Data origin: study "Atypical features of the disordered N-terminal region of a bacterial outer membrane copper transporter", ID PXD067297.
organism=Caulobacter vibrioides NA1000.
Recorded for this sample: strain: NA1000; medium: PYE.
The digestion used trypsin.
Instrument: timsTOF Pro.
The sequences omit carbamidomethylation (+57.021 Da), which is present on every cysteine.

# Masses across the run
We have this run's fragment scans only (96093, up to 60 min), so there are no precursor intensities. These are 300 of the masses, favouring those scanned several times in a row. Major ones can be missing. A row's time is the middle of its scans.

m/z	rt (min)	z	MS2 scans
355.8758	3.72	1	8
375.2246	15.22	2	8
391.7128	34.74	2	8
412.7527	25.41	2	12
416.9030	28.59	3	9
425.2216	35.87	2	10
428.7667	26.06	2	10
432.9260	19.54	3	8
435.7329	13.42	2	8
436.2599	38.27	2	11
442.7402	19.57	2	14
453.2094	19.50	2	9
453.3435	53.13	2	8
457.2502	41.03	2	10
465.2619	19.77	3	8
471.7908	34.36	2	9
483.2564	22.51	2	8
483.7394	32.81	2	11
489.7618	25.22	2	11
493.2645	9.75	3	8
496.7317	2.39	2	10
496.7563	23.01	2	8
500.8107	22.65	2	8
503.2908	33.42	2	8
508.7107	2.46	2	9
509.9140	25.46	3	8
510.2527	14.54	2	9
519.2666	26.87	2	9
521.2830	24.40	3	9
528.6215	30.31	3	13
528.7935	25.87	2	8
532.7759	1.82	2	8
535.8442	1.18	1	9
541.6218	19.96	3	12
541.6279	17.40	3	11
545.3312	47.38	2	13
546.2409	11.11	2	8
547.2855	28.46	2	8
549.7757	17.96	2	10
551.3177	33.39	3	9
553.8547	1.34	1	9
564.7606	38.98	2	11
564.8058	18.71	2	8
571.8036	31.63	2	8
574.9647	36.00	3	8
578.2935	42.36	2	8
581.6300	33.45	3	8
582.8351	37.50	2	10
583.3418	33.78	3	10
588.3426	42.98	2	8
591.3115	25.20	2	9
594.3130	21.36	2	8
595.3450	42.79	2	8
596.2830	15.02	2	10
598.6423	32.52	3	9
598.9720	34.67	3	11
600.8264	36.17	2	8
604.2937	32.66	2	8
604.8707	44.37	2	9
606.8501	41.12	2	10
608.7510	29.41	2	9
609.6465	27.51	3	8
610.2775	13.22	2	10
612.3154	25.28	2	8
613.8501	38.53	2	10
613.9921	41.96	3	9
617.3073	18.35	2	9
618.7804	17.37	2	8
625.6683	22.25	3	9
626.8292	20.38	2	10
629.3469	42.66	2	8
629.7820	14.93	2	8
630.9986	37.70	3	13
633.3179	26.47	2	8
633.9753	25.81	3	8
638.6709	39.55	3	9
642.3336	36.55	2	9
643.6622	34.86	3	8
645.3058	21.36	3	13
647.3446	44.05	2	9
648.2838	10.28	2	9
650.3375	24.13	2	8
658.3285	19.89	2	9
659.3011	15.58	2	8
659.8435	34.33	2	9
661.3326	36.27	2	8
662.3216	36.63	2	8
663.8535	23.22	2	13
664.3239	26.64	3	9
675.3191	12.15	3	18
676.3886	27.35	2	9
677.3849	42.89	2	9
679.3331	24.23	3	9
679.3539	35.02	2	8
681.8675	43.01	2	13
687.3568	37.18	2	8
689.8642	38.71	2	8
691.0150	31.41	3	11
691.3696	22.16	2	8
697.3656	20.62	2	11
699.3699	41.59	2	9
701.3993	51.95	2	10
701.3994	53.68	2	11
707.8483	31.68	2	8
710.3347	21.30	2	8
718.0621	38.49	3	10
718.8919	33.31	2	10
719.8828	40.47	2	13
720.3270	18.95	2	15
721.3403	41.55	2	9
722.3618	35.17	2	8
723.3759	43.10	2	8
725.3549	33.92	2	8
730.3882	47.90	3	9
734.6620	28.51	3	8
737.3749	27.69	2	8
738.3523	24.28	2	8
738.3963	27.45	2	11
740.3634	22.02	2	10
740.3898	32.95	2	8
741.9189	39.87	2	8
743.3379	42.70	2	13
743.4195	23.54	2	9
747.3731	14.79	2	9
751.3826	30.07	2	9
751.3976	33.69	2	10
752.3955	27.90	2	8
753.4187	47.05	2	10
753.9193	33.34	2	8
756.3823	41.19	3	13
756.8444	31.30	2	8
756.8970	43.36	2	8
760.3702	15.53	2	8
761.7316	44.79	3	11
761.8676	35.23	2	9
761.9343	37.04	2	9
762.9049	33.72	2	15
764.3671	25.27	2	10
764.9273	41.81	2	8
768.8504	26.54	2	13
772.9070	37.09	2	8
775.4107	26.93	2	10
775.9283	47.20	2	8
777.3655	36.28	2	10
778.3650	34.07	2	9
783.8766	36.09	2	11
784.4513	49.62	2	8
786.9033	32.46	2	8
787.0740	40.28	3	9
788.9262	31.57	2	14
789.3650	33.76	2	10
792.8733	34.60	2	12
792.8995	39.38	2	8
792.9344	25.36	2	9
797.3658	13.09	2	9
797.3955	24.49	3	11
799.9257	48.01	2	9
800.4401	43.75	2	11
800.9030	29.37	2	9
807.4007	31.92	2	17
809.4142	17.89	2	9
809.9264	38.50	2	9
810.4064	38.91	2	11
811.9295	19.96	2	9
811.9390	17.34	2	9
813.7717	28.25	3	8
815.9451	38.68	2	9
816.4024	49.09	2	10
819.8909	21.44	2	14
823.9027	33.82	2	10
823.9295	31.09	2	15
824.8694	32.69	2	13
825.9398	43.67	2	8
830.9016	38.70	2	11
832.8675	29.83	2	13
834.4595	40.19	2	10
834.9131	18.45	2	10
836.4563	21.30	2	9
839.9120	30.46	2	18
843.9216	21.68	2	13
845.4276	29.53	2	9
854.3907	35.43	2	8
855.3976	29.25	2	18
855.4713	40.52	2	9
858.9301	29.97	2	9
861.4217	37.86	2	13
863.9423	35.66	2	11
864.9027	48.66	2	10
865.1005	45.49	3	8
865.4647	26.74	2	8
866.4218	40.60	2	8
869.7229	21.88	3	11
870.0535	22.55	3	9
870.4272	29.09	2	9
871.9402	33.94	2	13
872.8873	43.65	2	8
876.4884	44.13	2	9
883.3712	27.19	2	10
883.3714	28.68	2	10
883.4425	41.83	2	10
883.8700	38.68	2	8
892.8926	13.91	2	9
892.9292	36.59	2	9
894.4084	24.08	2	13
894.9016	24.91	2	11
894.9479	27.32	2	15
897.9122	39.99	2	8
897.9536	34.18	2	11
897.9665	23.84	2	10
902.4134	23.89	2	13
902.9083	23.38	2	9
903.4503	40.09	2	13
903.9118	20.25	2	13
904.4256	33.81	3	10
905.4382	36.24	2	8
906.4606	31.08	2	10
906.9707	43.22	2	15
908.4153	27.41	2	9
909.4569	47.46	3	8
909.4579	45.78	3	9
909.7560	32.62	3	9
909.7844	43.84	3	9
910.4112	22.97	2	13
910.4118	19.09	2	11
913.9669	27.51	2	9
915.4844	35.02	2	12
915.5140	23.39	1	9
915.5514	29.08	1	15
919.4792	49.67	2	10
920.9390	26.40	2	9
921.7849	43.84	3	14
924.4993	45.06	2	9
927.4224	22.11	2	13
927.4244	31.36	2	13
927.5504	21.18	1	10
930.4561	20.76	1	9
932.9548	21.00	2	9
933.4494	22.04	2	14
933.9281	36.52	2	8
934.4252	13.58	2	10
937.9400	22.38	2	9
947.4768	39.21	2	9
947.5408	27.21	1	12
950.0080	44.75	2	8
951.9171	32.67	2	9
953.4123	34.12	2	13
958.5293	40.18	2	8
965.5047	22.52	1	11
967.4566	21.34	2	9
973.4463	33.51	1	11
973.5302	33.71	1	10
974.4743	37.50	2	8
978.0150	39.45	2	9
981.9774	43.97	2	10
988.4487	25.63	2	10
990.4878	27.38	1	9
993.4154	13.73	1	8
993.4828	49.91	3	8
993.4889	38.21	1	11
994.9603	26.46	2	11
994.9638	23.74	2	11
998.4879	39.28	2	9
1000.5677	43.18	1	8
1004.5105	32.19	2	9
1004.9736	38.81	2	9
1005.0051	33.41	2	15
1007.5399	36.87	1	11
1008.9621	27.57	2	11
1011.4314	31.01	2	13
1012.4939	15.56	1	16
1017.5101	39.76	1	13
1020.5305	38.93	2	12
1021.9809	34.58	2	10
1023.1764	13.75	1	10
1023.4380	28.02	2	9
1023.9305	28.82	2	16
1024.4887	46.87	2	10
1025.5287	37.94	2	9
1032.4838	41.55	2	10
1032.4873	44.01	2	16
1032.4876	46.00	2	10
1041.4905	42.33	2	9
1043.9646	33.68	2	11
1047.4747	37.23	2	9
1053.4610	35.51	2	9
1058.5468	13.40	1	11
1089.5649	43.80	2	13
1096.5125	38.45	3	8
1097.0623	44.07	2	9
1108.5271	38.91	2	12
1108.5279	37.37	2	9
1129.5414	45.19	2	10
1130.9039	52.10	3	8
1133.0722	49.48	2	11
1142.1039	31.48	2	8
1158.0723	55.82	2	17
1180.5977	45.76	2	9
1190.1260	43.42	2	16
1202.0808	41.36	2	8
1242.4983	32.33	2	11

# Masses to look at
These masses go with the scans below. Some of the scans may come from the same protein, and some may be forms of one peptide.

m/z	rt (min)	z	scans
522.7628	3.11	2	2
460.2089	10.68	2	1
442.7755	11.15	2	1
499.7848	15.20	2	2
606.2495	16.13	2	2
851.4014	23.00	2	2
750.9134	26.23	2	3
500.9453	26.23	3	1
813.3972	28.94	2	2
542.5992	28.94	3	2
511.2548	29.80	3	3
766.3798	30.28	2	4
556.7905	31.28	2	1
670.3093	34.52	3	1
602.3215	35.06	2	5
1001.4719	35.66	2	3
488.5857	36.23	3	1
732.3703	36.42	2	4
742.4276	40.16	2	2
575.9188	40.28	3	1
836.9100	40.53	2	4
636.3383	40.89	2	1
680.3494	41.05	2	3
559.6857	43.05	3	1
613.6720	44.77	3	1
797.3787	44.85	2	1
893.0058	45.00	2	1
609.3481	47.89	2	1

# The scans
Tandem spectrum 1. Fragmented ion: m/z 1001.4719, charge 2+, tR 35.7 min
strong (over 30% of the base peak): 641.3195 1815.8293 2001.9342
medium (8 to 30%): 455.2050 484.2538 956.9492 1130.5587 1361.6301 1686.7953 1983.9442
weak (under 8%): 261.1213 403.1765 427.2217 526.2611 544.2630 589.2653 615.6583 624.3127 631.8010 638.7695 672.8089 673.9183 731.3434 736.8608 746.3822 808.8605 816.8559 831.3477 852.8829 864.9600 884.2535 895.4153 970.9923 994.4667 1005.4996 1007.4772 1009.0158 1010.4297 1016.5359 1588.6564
Suggested sequence: LANGQIDRFDCAPIDEPA (probable, 90%)
Ion assignments: b5 = 484.25, y5 = 544.26, y6 = 641.32, b12-NH3^2+ = 672.81, b17^2+ = 956.95, b10 = 1130.56, b12 = 1361.63, b15 = 1686.80, b16 = 1815.83, precursor = 2001.93

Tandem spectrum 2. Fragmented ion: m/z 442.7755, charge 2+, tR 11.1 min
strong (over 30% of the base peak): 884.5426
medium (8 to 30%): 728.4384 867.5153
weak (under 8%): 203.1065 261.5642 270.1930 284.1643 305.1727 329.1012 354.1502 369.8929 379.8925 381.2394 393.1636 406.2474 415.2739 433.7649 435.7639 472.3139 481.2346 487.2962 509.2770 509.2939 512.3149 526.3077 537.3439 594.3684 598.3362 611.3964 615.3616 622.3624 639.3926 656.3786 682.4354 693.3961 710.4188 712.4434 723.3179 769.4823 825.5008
Suggested sequence: RLQQIAR (probable, 95%)
Ion assignments: b2 = 270.19, precursor-H2O^2+ = 433.76, y4 = 487.30, b4-NH3 = 509.28, b4 = 526.31, y5-NH3 = 598.34, a5 = 611.40, y5 = 615.36, b5-NH3 = 622.36, b5 = 639.39, a6 = 682.44, b6-NH3 = 693.40, b6 = 710.42, y6 = 728.44, precursor = 884.54

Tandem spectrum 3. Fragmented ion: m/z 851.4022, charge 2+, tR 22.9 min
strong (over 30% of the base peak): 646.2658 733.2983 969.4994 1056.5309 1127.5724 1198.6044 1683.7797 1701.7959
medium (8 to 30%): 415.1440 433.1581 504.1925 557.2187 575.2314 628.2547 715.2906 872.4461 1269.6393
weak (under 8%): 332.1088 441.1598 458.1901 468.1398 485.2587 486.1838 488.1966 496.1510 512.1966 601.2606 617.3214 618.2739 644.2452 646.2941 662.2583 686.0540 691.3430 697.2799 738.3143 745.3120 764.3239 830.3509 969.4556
Suggested sequence: SEDTAAASPPASAEELR (confident, 99%)
Ion assignments: b3 = 332.11, b4-H2O = 415.14, b4 = 433.16, b5-H2O = 486.18, b5 = 504.19, b6-H2O = 557.22, b6 = 575.23, y5 = 617.32, a7 = 618.27, b7-H2O = 628.25, b7 = 646.27, b8-H2O = 715.29, b8 = 733.30, b9 = 830.35, y8 = 872.45, y9 = 969.50, y10 = 1056.53, y11 = 1127.57, y12 = 1198.60, y13 = 1269.64, precursor = 1701.80

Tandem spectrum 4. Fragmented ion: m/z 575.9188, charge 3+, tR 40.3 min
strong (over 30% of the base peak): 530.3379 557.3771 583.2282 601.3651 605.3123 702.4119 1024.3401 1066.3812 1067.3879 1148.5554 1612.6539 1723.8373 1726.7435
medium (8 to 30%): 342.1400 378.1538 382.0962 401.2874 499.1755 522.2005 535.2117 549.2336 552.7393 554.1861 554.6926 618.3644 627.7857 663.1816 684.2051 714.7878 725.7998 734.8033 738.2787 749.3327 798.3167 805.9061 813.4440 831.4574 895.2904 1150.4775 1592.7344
Suggested sequence: ISGWADPDETAEIIR with an iron(III) ion in place of three protons (+52.911 Da) (unlocalised) (probable, 90%)
Ion assignments: y3 = 401.29, y4 = 530.34, y5 = 601.37, y6 = 702.41, y12-H2O^2+ = 725.80, y12^2+ = 734.80, y14-NH3^2+ = 798.32, y7-H2O = 813.44, y7 = 831.46, b8 = 895.29, b9 = 1024.34, y14 = 1612.65

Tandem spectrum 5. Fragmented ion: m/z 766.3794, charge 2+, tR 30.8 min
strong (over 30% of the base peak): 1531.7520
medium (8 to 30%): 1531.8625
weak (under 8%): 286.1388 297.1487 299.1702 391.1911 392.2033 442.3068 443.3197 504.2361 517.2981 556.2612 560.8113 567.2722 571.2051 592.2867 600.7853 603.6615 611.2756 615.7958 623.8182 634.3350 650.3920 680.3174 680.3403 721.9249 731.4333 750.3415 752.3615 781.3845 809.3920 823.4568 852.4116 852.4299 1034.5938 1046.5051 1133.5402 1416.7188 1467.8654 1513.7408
Suggested sequence: DGLLSGHAGLGYSER (confident, 99%)
Ion assignments: b3 = 286.14, y3 = 391.19, y11^2+ = 567.27, y5 = 611.28, y12^2+ = 623.82, b7 = 680.34, y7 = 781.38, y8 = 852.43, y10 = 1046.51, y11 = 1133.54, y14 = 1416.72, precursor = 1531.75

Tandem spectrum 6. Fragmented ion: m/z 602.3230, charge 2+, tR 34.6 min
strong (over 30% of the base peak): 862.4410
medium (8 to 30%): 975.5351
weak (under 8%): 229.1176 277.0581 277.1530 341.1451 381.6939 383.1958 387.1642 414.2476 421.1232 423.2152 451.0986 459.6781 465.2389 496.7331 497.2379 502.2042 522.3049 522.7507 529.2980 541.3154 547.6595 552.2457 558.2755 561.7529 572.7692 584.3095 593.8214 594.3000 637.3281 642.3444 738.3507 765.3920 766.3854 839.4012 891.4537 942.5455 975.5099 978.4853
Suggested sequence: LDIPQDAIYR (confident, 99%)
Ion assignments: b2 = 229.12, int(IY) = 277.15, int(PQD) = 341.15, y6^2+ = 383.20, y7-NH3^2+ = 423.22, y4 = 522.30, y5 = 637.33, y6 = 765.39, y7 = 862.44, y8 = 975.54

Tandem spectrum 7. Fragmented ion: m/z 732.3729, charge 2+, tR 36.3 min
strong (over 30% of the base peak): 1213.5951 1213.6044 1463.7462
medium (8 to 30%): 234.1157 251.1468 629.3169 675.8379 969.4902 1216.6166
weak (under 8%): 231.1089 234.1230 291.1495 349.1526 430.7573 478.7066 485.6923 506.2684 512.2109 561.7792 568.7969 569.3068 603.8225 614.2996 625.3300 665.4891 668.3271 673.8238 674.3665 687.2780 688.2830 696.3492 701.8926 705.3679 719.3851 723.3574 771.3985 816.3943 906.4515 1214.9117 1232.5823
Suggested sequence: LHPFYTGVTSWR (probable, 90%)
Ion assignments: b2 = 251.15, y11^2+ = 675.84, y6 = 705.37, precursor-H2O^2+ = 723.36, b7 = 816.39, y8 = 969.49, y10 = 1213.60, precursor = 1463.75

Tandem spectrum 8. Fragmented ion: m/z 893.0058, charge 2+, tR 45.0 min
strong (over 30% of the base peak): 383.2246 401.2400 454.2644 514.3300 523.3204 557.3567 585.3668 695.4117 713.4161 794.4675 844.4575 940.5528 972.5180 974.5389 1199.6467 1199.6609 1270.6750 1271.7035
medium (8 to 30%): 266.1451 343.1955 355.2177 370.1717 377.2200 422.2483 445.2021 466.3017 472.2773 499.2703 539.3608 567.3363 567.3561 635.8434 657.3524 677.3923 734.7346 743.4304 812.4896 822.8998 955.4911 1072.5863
Suggested sequence: no peptide assigned
Part of the spectrum fits: LTSVLAGAVQPGDVVMVK, charge 2, m/z 892.50; its peaks: y3 = 377.22, b4 = 401.24, b8 = 713.42, b9 = 812.49, y8 = 844.46, b10 = 940.55, y9 = 972.52, y12 = 1199.65, y13 = 1270.68

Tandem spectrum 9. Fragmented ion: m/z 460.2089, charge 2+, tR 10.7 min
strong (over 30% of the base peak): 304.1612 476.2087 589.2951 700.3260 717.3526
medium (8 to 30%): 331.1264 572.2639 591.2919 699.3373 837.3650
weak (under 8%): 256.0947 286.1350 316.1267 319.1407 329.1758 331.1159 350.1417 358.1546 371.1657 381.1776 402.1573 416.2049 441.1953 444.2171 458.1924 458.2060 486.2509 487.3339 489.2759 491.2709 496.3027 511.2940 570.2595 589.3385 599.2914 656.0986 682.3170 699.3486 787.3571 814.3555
Suggested sequence: DSQLGDER (confident, 99%)
Ion assignments: y2 = 304.16, b3 = 331.13, y3-NH3 = 402.16, b4 = 444.22, y4-H2O = 458.21, y4 = 476.21, y5-NH3 = 572.26, y5 = 589.30, y6-H2O = 699.34, y6-NH3 = 700.33, y6 = 717.35, y7-NH3 = 787.36

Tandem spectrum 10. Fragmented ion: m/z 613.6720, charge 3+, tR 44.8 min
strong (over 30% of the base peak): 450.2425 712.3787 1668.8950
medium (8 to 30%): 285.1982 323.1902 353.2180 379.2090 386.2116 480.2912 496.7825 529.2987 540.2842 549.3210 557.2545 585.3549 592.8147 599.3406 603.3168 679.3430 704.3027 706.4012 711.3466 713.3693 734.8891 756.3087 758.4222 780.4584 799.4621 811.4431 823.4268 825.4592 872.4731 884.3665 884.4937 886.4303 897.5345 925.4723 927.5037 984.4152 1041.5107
Suggested sequence: AVSLIDKAETVYVAGFR (confident, 99%)
Ion assignments: b4-H2O = 353.22, y3 = 379.21, y4 = 450.24, y5 = 549.32, b6 = 599.34, y6 = 712.38, y13^2+ = 734.89, b8-H2O = 780.46, y7 = 811.44, y16^2+ = 884.49, b9 = 927.50, y15 = 1668.90

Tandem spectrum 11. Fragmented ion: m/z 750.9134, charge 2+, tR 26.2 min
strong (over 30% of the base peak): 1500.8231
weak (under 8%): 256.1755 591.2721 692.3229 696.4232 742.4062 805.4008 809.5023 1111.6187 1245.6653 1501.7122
Suggested sequence: VRPVMIITSNNEK (probable, 90%)
Ion assignments: b2 = 256.18, y5 = 591.27, y6 = 692.32, b6 = 696.42, precursor-NH3^2+ = 742.41, y7 = 805.40, b7 = 809.50, b10 = 1111.62, y11 = 1245.67, precursor = 1500.82

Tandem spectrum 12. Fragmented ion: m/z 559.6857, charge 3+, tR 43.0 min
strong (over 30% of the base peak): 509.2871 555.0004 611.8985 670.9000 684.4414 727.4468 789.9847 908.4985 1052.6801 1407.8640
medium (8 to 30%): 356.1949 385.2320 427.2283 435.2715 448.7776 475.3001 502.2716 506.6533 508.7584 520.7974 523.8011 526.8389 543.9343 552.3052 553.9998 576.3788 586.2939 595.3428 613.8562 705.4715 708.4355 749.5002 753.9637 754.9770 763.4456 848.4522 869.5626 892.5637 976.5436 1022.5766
Suggested sequence: VAVNAAVALERPLLIK (probable, 90%)
Ion assignments: int(AVNA) = 356.19, y9^2+ = 526.84, precursor-NH3^3+ = 554.00, y10^2+ = 576.38, y11^2+ = 611.90, y14^2+ = 753.96, y9 = 1052.68, y13 = 1407.86

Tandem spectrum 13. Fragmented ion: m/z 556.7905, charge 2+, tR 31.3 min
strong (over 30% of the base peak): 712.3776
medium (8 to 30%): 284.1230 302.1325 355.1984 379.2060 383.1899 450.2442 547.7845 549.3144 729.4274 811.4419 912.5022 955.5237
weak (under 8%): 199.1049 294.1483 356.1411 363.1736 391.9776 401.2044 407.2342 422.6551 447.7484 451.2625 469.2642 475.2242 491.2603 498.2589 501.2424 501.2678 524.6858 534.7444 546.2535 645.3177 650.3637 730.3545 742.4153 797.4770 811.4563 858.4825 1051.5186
Relative to scan 10, this peptide measures about 726.43 Da lighter. Recurring here: scan 10's y3, y4, y5, y6 and y7.
Suggested sequence: AETVYVAGFR (confident, 99%)
Ion assignments: b3-H2O = 284.12, b3 = 302.13, y3 = 379.21, b4-H2O = 383.19, b4 = 401.20, y8-H2O^2+ = 447.75, y4 = 450.24, b5-H2O = 546.25, precursor-H2O^2+ = 547.78, y5 = 549.31, b6-H2O = 645.32, y6 = 712.38, y7 = 811.44, y8 = 912.50

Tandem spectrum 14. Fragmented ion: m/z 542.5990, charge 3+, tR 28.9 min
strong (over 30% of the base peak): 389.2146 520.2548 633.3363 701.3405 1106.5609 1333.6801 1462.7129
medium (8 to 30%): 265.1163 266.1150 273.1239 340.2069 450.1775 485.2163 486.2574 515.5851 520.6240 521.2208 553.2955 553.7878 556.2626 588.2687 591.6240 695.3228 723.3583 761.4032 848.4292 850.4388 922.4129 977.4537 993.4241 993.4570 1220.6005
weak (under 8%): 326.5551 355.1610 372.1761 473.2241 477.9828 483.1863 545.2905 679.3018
Suggested sequence: YEIDKESGALMVDR (confident, 99%)
Ion assignments: a2 = 265.12, y2-NH3 = 273.12, y3 = 389.21, int(EIDK) = 486.26, y4 = 520.25, b4 = 521.22, y10^2+ = 553.30, y5 = 633.34, y13-NH3^2+ = 723.36, y7 = 761.40, y8 = 848.43, b8 = 922.41, y9 = 977.45, b9 = 993.46, y11 = 1220.60, y12 = 1333.68, y13 = 1462.71

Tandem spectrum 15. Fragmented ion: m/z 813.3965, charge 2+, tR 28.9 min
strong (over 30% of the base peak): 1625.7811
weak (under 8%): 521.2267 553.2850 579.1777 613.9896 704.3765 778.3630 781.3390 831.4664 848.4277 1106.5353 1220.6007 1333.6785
The same neutral mass as scan 14, in a different charge state and at about the same time. The peaks in common include that scan's b4, y8, y10^2+, y11 and y12.
Suggested sequence: YEIDKESGALMVDR (probable, 90%)
Ion assignments: b4 = 521.23, y10^2+ = 553.29, y6 = 704.38, b6 = 778.36, y8 = 848.43, b10 = 1106.54, y11 = 1220.60, y12 = 1333.68, precursor = 1625.78

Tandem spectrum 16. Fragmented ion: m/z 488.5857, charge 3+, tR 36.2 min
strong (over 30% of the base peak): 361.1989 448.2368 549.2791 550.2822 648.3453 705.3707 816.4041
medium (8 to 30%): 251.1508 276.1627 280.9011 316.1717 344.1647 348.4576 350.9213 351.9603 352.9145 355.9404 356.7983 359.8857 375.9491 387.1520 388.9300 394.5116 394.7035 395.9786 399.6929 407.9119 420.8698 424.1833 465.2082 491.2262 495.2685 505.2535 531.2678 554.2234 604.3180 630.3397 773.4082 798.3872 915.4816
The same neutral mass as scan 7, at another charge and at about the same time. The peaks in common include scan 7's b2, b7 and y6.
Suggested sequence: LHPFYTGVTSWR (confident, 99%)
Ion assignments: b2 = 251.15, y2 = 361.20, y7-H2O^2+ = 394.70, y3 = 448.24, b4 = 495.27, y4-H2O = 531.27, y4 = 549.28, y5-H2O = 630.34, y5 = 648.35, y6 = 705.37, b7-H2O = 798.39, b7 = 816.40, b8 = 915.48

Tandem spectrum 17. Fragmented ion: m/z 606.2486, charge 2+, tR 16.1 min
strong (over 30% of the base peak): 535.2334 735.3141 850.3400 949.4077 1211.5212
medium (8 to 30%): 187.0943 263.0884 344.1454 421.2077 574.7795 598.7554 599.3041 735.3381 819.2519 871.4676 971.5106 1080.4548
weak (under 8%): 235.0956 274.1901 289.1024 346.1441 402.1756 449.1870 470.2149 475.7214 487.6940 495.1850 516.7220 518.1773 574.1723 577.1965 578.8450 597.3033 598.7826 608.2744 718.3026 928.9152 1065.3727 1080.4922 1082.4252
Suggested sequence: MMVDEAGSDEK (confident, 99%)
Ion assignments: a2 = 235.10, b2 = 263.09, b3-H2O = 344.15, int(MVD) = 346.14, y5 = 535.23, y7 = 735.31, y8 = 850.34, y9 = 949.41, b10 = 1065.37, y10 = 1080.45

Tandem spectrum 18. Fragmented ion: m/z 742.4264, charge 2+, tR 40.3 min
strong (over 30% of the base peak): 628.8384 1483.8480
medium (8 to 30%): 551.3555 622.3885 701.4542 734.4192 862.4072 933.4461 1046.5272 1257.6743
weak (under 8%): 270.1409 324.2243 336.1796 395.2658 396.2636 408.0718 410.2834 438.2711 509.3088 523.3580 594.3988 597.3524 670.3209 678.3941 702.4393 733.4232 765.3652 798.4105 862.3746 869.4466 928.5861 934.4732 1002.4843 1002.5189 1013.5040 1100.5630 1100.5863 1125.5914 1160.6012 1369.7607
Suggested sequence: PATTNANITQLLVK (likely, 80%); or something else (unlikely, 20%)
Ion assignments: b3 = 270.14, b7 = 670.32, y6 = 701.45, precursor-H2O^2+ = 733.42, y8 = 928.59, b11 = 1125.59, y13-NH3 = 1369.76, precursor = 1483.85

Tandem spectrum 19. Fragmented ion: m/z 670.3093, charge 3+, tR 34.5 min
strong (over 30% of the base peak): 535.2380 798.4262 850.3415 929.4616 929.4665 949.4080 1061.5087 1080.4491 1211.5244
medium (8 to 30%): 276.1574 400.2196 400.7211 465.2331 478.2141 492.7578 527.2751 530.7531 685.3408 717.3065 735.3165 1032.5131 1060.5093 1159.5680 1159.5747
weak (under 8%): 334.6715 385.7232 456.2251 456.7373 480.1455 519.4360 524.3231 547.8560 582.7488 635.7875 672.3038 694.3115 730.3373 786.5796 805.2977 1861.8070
Compared with scan 17, the neutral mass is about 797.42 Da heavier. Shared peaks include that scan's y5, y7, y8, y9 and y10. Shifted by that mass: that scan's b2 to 1060.51 (b9 here).
Suggested sequence: CRPIGTLMMVDEAGSDEK (confident, 99%)
Ion assignments: y2 = 276.16, b8^2+ = 465.23, y4 = 478.21, b4 = 527.28, b9^2+ = 530.75, y5 = 535.24, b6 = 685.34, y7-H2O = 717.31, y7 = 735.32, b7 = 798.43, y8 = 850.34, b8 = 929.47, y9 = 949.41, a9 = 1032.51, b9 = 1060.51, y10 = 1080.45, b10 = 1159.57

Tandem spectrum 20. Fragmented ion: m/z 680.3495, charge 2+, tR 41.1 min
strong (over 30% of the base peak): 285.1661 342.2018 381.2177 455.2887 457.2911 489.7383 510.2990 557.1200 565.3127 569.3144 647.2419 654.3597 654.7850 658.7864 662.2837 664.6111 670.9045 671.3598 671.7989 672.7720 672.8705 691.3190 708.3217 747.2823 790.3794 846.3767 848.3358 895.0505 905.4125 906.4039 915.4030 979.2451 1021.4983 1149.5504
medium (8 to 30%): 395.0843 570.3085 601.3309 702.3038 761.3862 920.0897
Suggested sequence: LVEIDVGEWSGR (probable, 90%)
Ion assignments: b3 = 342.20, b4 = 455.29, b5 = 570.31, y6 = 691.32, y7 = 790.38, y8 = 905.41

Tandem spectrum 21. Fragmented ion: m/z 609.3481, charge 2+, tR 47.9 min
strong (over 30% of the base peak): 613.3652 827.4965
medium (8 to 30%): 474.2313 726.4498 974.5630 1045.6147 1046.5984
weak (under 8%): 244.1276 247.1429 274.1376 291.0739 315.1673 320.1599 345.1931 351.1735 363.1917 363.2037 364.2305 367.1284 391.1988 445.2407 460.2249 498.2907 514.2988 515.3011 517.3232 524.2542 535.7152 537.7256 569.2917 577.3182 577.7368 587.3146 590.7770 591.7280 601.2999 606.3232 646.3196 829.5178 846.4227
Suggested sequence: TAAFTLPLIDR (confident, 99%)
Ion assignments: b3 = 244.13, int(AFT) = 320.16, a4 = 363.20, b4 = 391.20, b5-H2O = 474.23, y9-H2O^2+ = 514.30, b6-H2O = 587.31, y5 = 613.37, y6 = 726.45, y7 = 827.50, y8 = 974.56

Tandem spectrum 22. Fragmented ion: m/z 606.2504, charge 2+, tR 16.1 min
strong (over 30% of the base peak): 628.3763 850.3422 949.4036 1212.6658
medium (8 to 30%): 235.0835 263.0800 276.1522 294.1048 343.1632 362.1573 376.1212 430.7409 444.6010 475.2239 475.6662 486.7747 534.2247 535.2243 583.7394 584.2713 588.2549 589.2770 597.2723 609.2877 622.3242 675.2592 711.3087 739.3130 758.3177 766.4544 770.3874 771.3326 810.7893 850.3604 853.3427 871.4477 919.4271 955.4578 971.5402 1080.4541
The same precursor as scan 17 and at about the same time. Recurring here: that scan's y8, y9 and y10.
Suggested sequence: MMVDEAGSDEK (likely, 65%); or something else (unlikely, 35%)
Ion assignments: y2 = 276.15, b3 = 362.16, y6-H2O = 588.25, y8 = 850.34, y9 = 949.40, y10 = 1080.45

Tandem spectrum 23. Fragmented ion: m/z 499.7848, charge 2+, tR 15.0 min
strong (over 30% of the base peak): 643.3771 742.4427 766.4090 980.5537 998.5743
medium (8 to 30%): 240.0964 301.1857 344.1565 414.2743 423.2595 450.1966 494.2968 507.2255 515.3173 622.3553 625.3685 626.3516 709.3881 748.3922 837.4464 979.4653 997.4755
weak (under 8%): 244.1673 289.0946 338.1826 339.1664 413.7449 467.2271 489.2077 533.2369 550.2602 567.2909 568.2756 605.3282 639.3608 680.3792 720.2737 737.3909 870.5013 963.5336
Suggested sequence: QQVQTIGPK (confident, 99%)
Ion assignments: b2-NH3 = 240.10, y2 = 244.17, y3 = 301.19, b3-H2O = 338.18, b3-NH3 = 339.17, y4 = 414.27, b4-NH3 = 467.23, y5 = 515.32, b5-H2O = 567.29, b5-NH3 = 568.28, y6-H2O = 625.37, y6-NH3 = 626.35, y6 = 643.38, b7-H2O = 737.39, y7 = 742.44, y8 = 870.50
Probably co-isolated: CAGSQAYLK, charge 2, m/z 499.24; its peaks: b3 = 289.09, y3 = 423.26, y4 = 494.30, y5 = 622.36, y6 = 709.39, y7 = 766.41, y8 = 837.45

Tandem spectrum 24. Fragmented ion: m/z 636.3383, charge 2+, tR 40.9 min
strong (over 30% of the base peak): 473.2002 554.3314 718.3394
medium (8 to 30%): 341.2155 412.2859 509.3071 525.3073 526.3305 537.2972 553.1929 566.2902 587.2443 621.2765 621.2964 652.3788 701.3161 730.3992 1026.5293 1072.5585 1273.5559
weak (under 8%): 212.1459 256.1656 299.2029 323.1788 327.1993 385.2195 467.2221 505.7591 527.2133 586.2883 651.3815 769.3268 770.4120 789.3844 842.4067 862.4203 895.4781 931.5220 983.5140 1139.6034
Suggested sequence: IAVGVNPPYDLN (likely, 80%); or something else (unlikely, 20%)
Ion assignments: int(VGV) = 256.17, int(AVGV) = 327.20, b4 = 341.22, int(PPYD) = 473.20, a6 = 526.33, b6-NH3 = 537.30, b6 = 554.33, int(PPYDL) = 586.29, y5 = 621.30, b7 = 651.38, y6-NH3 = 701.32, y6 = 718.34, b10 = 1026.53, b11 = 1139.60

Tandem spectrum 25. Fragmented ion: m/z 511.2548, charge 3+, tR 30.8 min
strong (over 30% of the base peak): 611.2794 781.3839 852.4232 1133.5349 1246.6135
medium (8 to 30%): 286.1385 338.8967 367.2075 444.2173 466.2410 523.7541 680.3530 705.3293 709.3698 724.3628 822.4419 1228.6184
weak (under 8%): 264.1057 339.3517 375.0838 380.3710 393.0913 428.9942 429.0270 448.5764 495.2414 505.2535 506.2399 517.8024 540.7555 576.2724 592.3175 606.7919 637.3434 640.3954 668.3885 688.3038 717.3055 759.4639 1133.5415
Same neutral mass as scan 5, at another charge and at about the same time. The peaks in common include that scan's b3, y5, y7, y8 and y11.
Suggested sequence: DGLLSGHAGLGYSER (confident, 99%)
Ion assignments: b3 = 286.14, y9^2+ = 495.24, precursor-H2O^3+ = 505.25, y10^2+ = 523.75, y5 = 611.28, y13^2+ = 680.35, y6 = 724.36, y7 = 781.38, y8 = 852.42, y11 = 1133.53, y12 = 1246.61

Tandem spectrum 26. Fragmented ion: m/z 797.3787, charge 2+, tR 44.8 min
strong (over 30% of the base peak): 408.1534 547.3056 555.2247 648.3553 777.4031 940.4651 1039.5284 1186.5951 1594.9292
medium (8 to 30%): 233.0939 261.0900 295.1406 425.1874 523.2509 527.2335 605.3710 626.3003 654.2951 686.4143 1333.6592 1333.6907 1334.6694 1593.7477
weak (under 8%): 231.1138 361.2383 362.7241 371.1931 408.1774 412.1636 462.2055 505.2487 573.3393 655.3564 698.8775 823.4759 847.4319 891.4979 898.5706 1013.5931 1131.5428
Suggested sequence: MEFFVYETGETIK (confident, 99%)
Ion assignments: a2 = 233.09, b2 = 261.09, int(FF) = 295.14, y3 = 361.24, b3 = 408.15, int(EFFV) = 523.25, a4 = 527.23, y5 = 547.31, b4 = 555.22, a5 = 626.30, y6 = 648.36, b5 = 654.30, y7 = 777.40, y8 = 940.47, y9 = 1039.53, y10 = 1186.60, y11 = 1333.66, y11 isotope = 1334.67, precursor = 1593.75

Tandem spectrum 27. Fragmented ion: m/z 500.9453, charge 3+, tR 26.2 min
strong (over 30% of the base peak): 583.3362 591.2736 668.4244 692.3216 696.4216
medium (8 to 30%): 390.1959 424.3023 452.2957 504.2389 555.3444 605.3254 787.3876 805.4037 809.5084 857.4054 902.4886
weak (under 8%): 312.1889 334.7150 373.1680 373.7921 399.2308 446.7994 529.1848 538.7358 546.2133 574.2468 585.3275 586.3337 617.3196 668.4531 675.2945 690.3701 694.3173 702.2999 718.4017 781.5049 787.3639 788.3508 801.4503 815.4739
The same neutral mass as scan 11, at another charge and at about the same time. The peaks in common include scan 11's b6, b7, y5, y6 and y7.
Suggested sequence: VRPVMIITSNNEK (confident, 99%)
Ion assignments: y3-NH3 = 373.17, y3 = 390.20, a4 = 424.30, b4 = 452.30, y4 = 504.24, a5 = 555.34, y5-NH3 = 574.25, b5 = 583.34, y5 = 591.27, a6 = 668.42, y6-NH3 = 675.29, y6 = 692.32, b6 = 696.42, a7 = 781.50, y7-H2O = 787.39, y7 = 805.40, b7 = 809.51

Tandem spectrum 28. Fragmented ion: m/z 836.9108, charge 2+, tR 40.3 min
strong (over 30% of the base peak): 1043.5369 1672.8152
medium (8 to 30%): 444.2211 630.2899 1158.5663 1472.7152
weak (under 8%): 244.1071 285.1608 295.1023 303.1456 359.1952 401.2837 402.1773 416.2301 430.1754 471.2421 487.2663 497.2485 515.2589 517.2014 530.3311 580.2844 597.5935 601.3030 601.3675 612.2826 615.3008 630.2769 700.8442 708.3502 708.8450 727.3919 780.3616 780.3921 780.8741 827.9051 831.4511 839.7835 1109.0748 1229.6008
Against scan 4, the neutral mass is about 52.93 Da lighter. Shared peaks include that scan's y3, y4, y5 and y7. Moved by the same mass, divided by the ion's charge: scan 4's y12^2+ to 708.35.
Suggested sequence: ISGWADPDETAEIIR (confident, 99%)
Ion assignments: int(GW) = 244.11, y3 = 401.28, int(SGWA) = 402.18, y7^2+ = 416.23, int(GWAD) = 430.18, b4 = 444.22, a5 = 487.27, b5-H2O = 497.25, b5 = 515.26, y4 = 530.33, y5 = 601.37, b6-H2O = 612.28, y11^2+ = 615.30, b6 = 630.29, y12^2+ = 708.35, y14^2+ = 780.36, precursor-H2O^2+ = 827.91, y7 = 831.45, y9 = 1043.54, y10 = 1158.57, y11 = 1229.60, y13 = 1472.72, precursor = 1672.82

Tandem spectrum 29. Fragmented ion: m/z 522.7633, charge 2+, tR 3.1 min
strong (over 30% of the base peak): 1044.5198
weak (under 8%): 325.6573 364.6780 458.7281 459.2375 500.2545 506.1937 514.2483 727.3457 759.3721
Suggested sequence: REGSGTRPGQ (possible, 60%); or something else (possible, 40%)
Ion assignments: precursor-NH3^2+ = 514.25, b7-NH3 = 727.35, y8 = 759.37, precursor = 1044.52

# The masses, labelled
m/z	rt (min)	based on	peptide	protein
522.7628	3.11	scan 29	REGSGTRPGQ (uncertain)	ATP-dependent protease subunit (A0A0H3C7K1), if the peptide is right
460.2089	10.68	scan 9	DSQLGDER	ATP-dependent protease subunit (A0A0H3C7K1)
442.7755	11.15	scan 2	RLQQIAR	iolR
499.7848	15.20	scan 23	QQVQTIGPK	iolR
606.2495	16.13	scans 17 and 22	MMVDEAGSDEK	ppa
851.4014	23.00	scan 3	SEDTAAASPPASAEELR	iolR
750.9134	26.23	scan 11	VRPVMIITSNNEK	ATP-dependent protease subunit (A0A0H3C7K1)
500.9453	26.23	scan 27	VRPVMIITSNNEK	ATP-dependent protease subunit (A0A0H3C7K1)
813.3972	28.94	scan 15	YEIDKESGALMVDR	ppa
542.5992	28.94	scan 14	YEIDKESGALMVDR	ppa
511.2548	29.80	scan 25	DGLLSGHAGLGYSER	iolR
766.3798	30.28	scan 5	DGLLSGHAGLGYSER	iolR
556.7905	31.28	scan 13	AETVYVAGFR	iolR
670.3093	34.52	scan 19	CRPIGTLMMVDEAGSDEK	ppa
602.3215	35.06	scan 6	LDIPQDAIYR	Phosphoglycerate mutase family protein (A0A0H3C7A6)
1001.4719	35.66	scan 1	LANGQIDRFDCAPIDEPA	Phosphoglycerate mutase family protein (A0A0H3C7A6)
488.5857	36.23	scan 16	LHPFYTGVTSWR	ppa
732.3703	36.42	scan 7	LHPFYTGVTSWR	ppa
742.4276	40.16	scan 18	PATTNANITQLLVK (uncertain)	rhlB, if the peptide is right
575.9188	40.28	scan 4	ISGWADPDETAEIIR plus an iron(III) ion in place of three protons (+52.911 Da), site not determined	ppa
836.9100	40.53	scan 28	ISGWADPDETAEIIR	ppa
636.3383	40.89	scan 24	IAVGVNPPYDLN (uncertain)	ppa, if the peptide is right
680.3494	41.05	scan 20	LVEIDVGEWSGR	Phosphoglycerate mutase family protein (A0A0H3C7A6)
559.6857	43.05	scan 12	VAVNAAVALERPLLIK	ATP-dependent protease subunit (A0A0H3C7K1)
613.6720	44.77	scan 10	AVSLIDKAETVYVAGFR	iolR
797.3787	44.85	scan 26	MEFFVYETGETIK	ATP-dependent protease subunit (A0A0H3C7K1)
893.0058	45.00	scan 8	unknown	-
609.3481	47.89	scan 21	TAAFTLPLIDR	rhlB

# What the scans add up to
- Scans 1, 6 and 20: 3 peptides of Phosphoglycerate mutase family protein (CCNA_01413, A0A0H3C7A6). These scans cover residues 84-95 and 172-199 of its 199 residues.
- Scans 2, 3, 5, 10, 13, 23 and 25: 6 peptides of Transcriptional regulator IolR (iolR, A0A0H3C954). These scans cover residues 2-18, 31-37, 86-100, 145-161 and 193-201 of its 291 residues.
- Scans 4, 7, 14, 15, 16, 17, 19 and 28: 5 peptides of Inorganic pyrophosphatase (ppa, Q9AC20). These scans cover residues 31-44, 88-105, 114-125 and 153-167 of its 177 residues. Scans 22 and 24 may belong here too.
- Scans 9, 11, 12, 26 and 27: 4 peptides of ATP-dependent protease subunit (CCNA_01522, A0A0H3C7K1). These scans cover residues 19-34, 82-89, 137-149 and 152-164 of its 289 residues. Scan 29 may belong here too.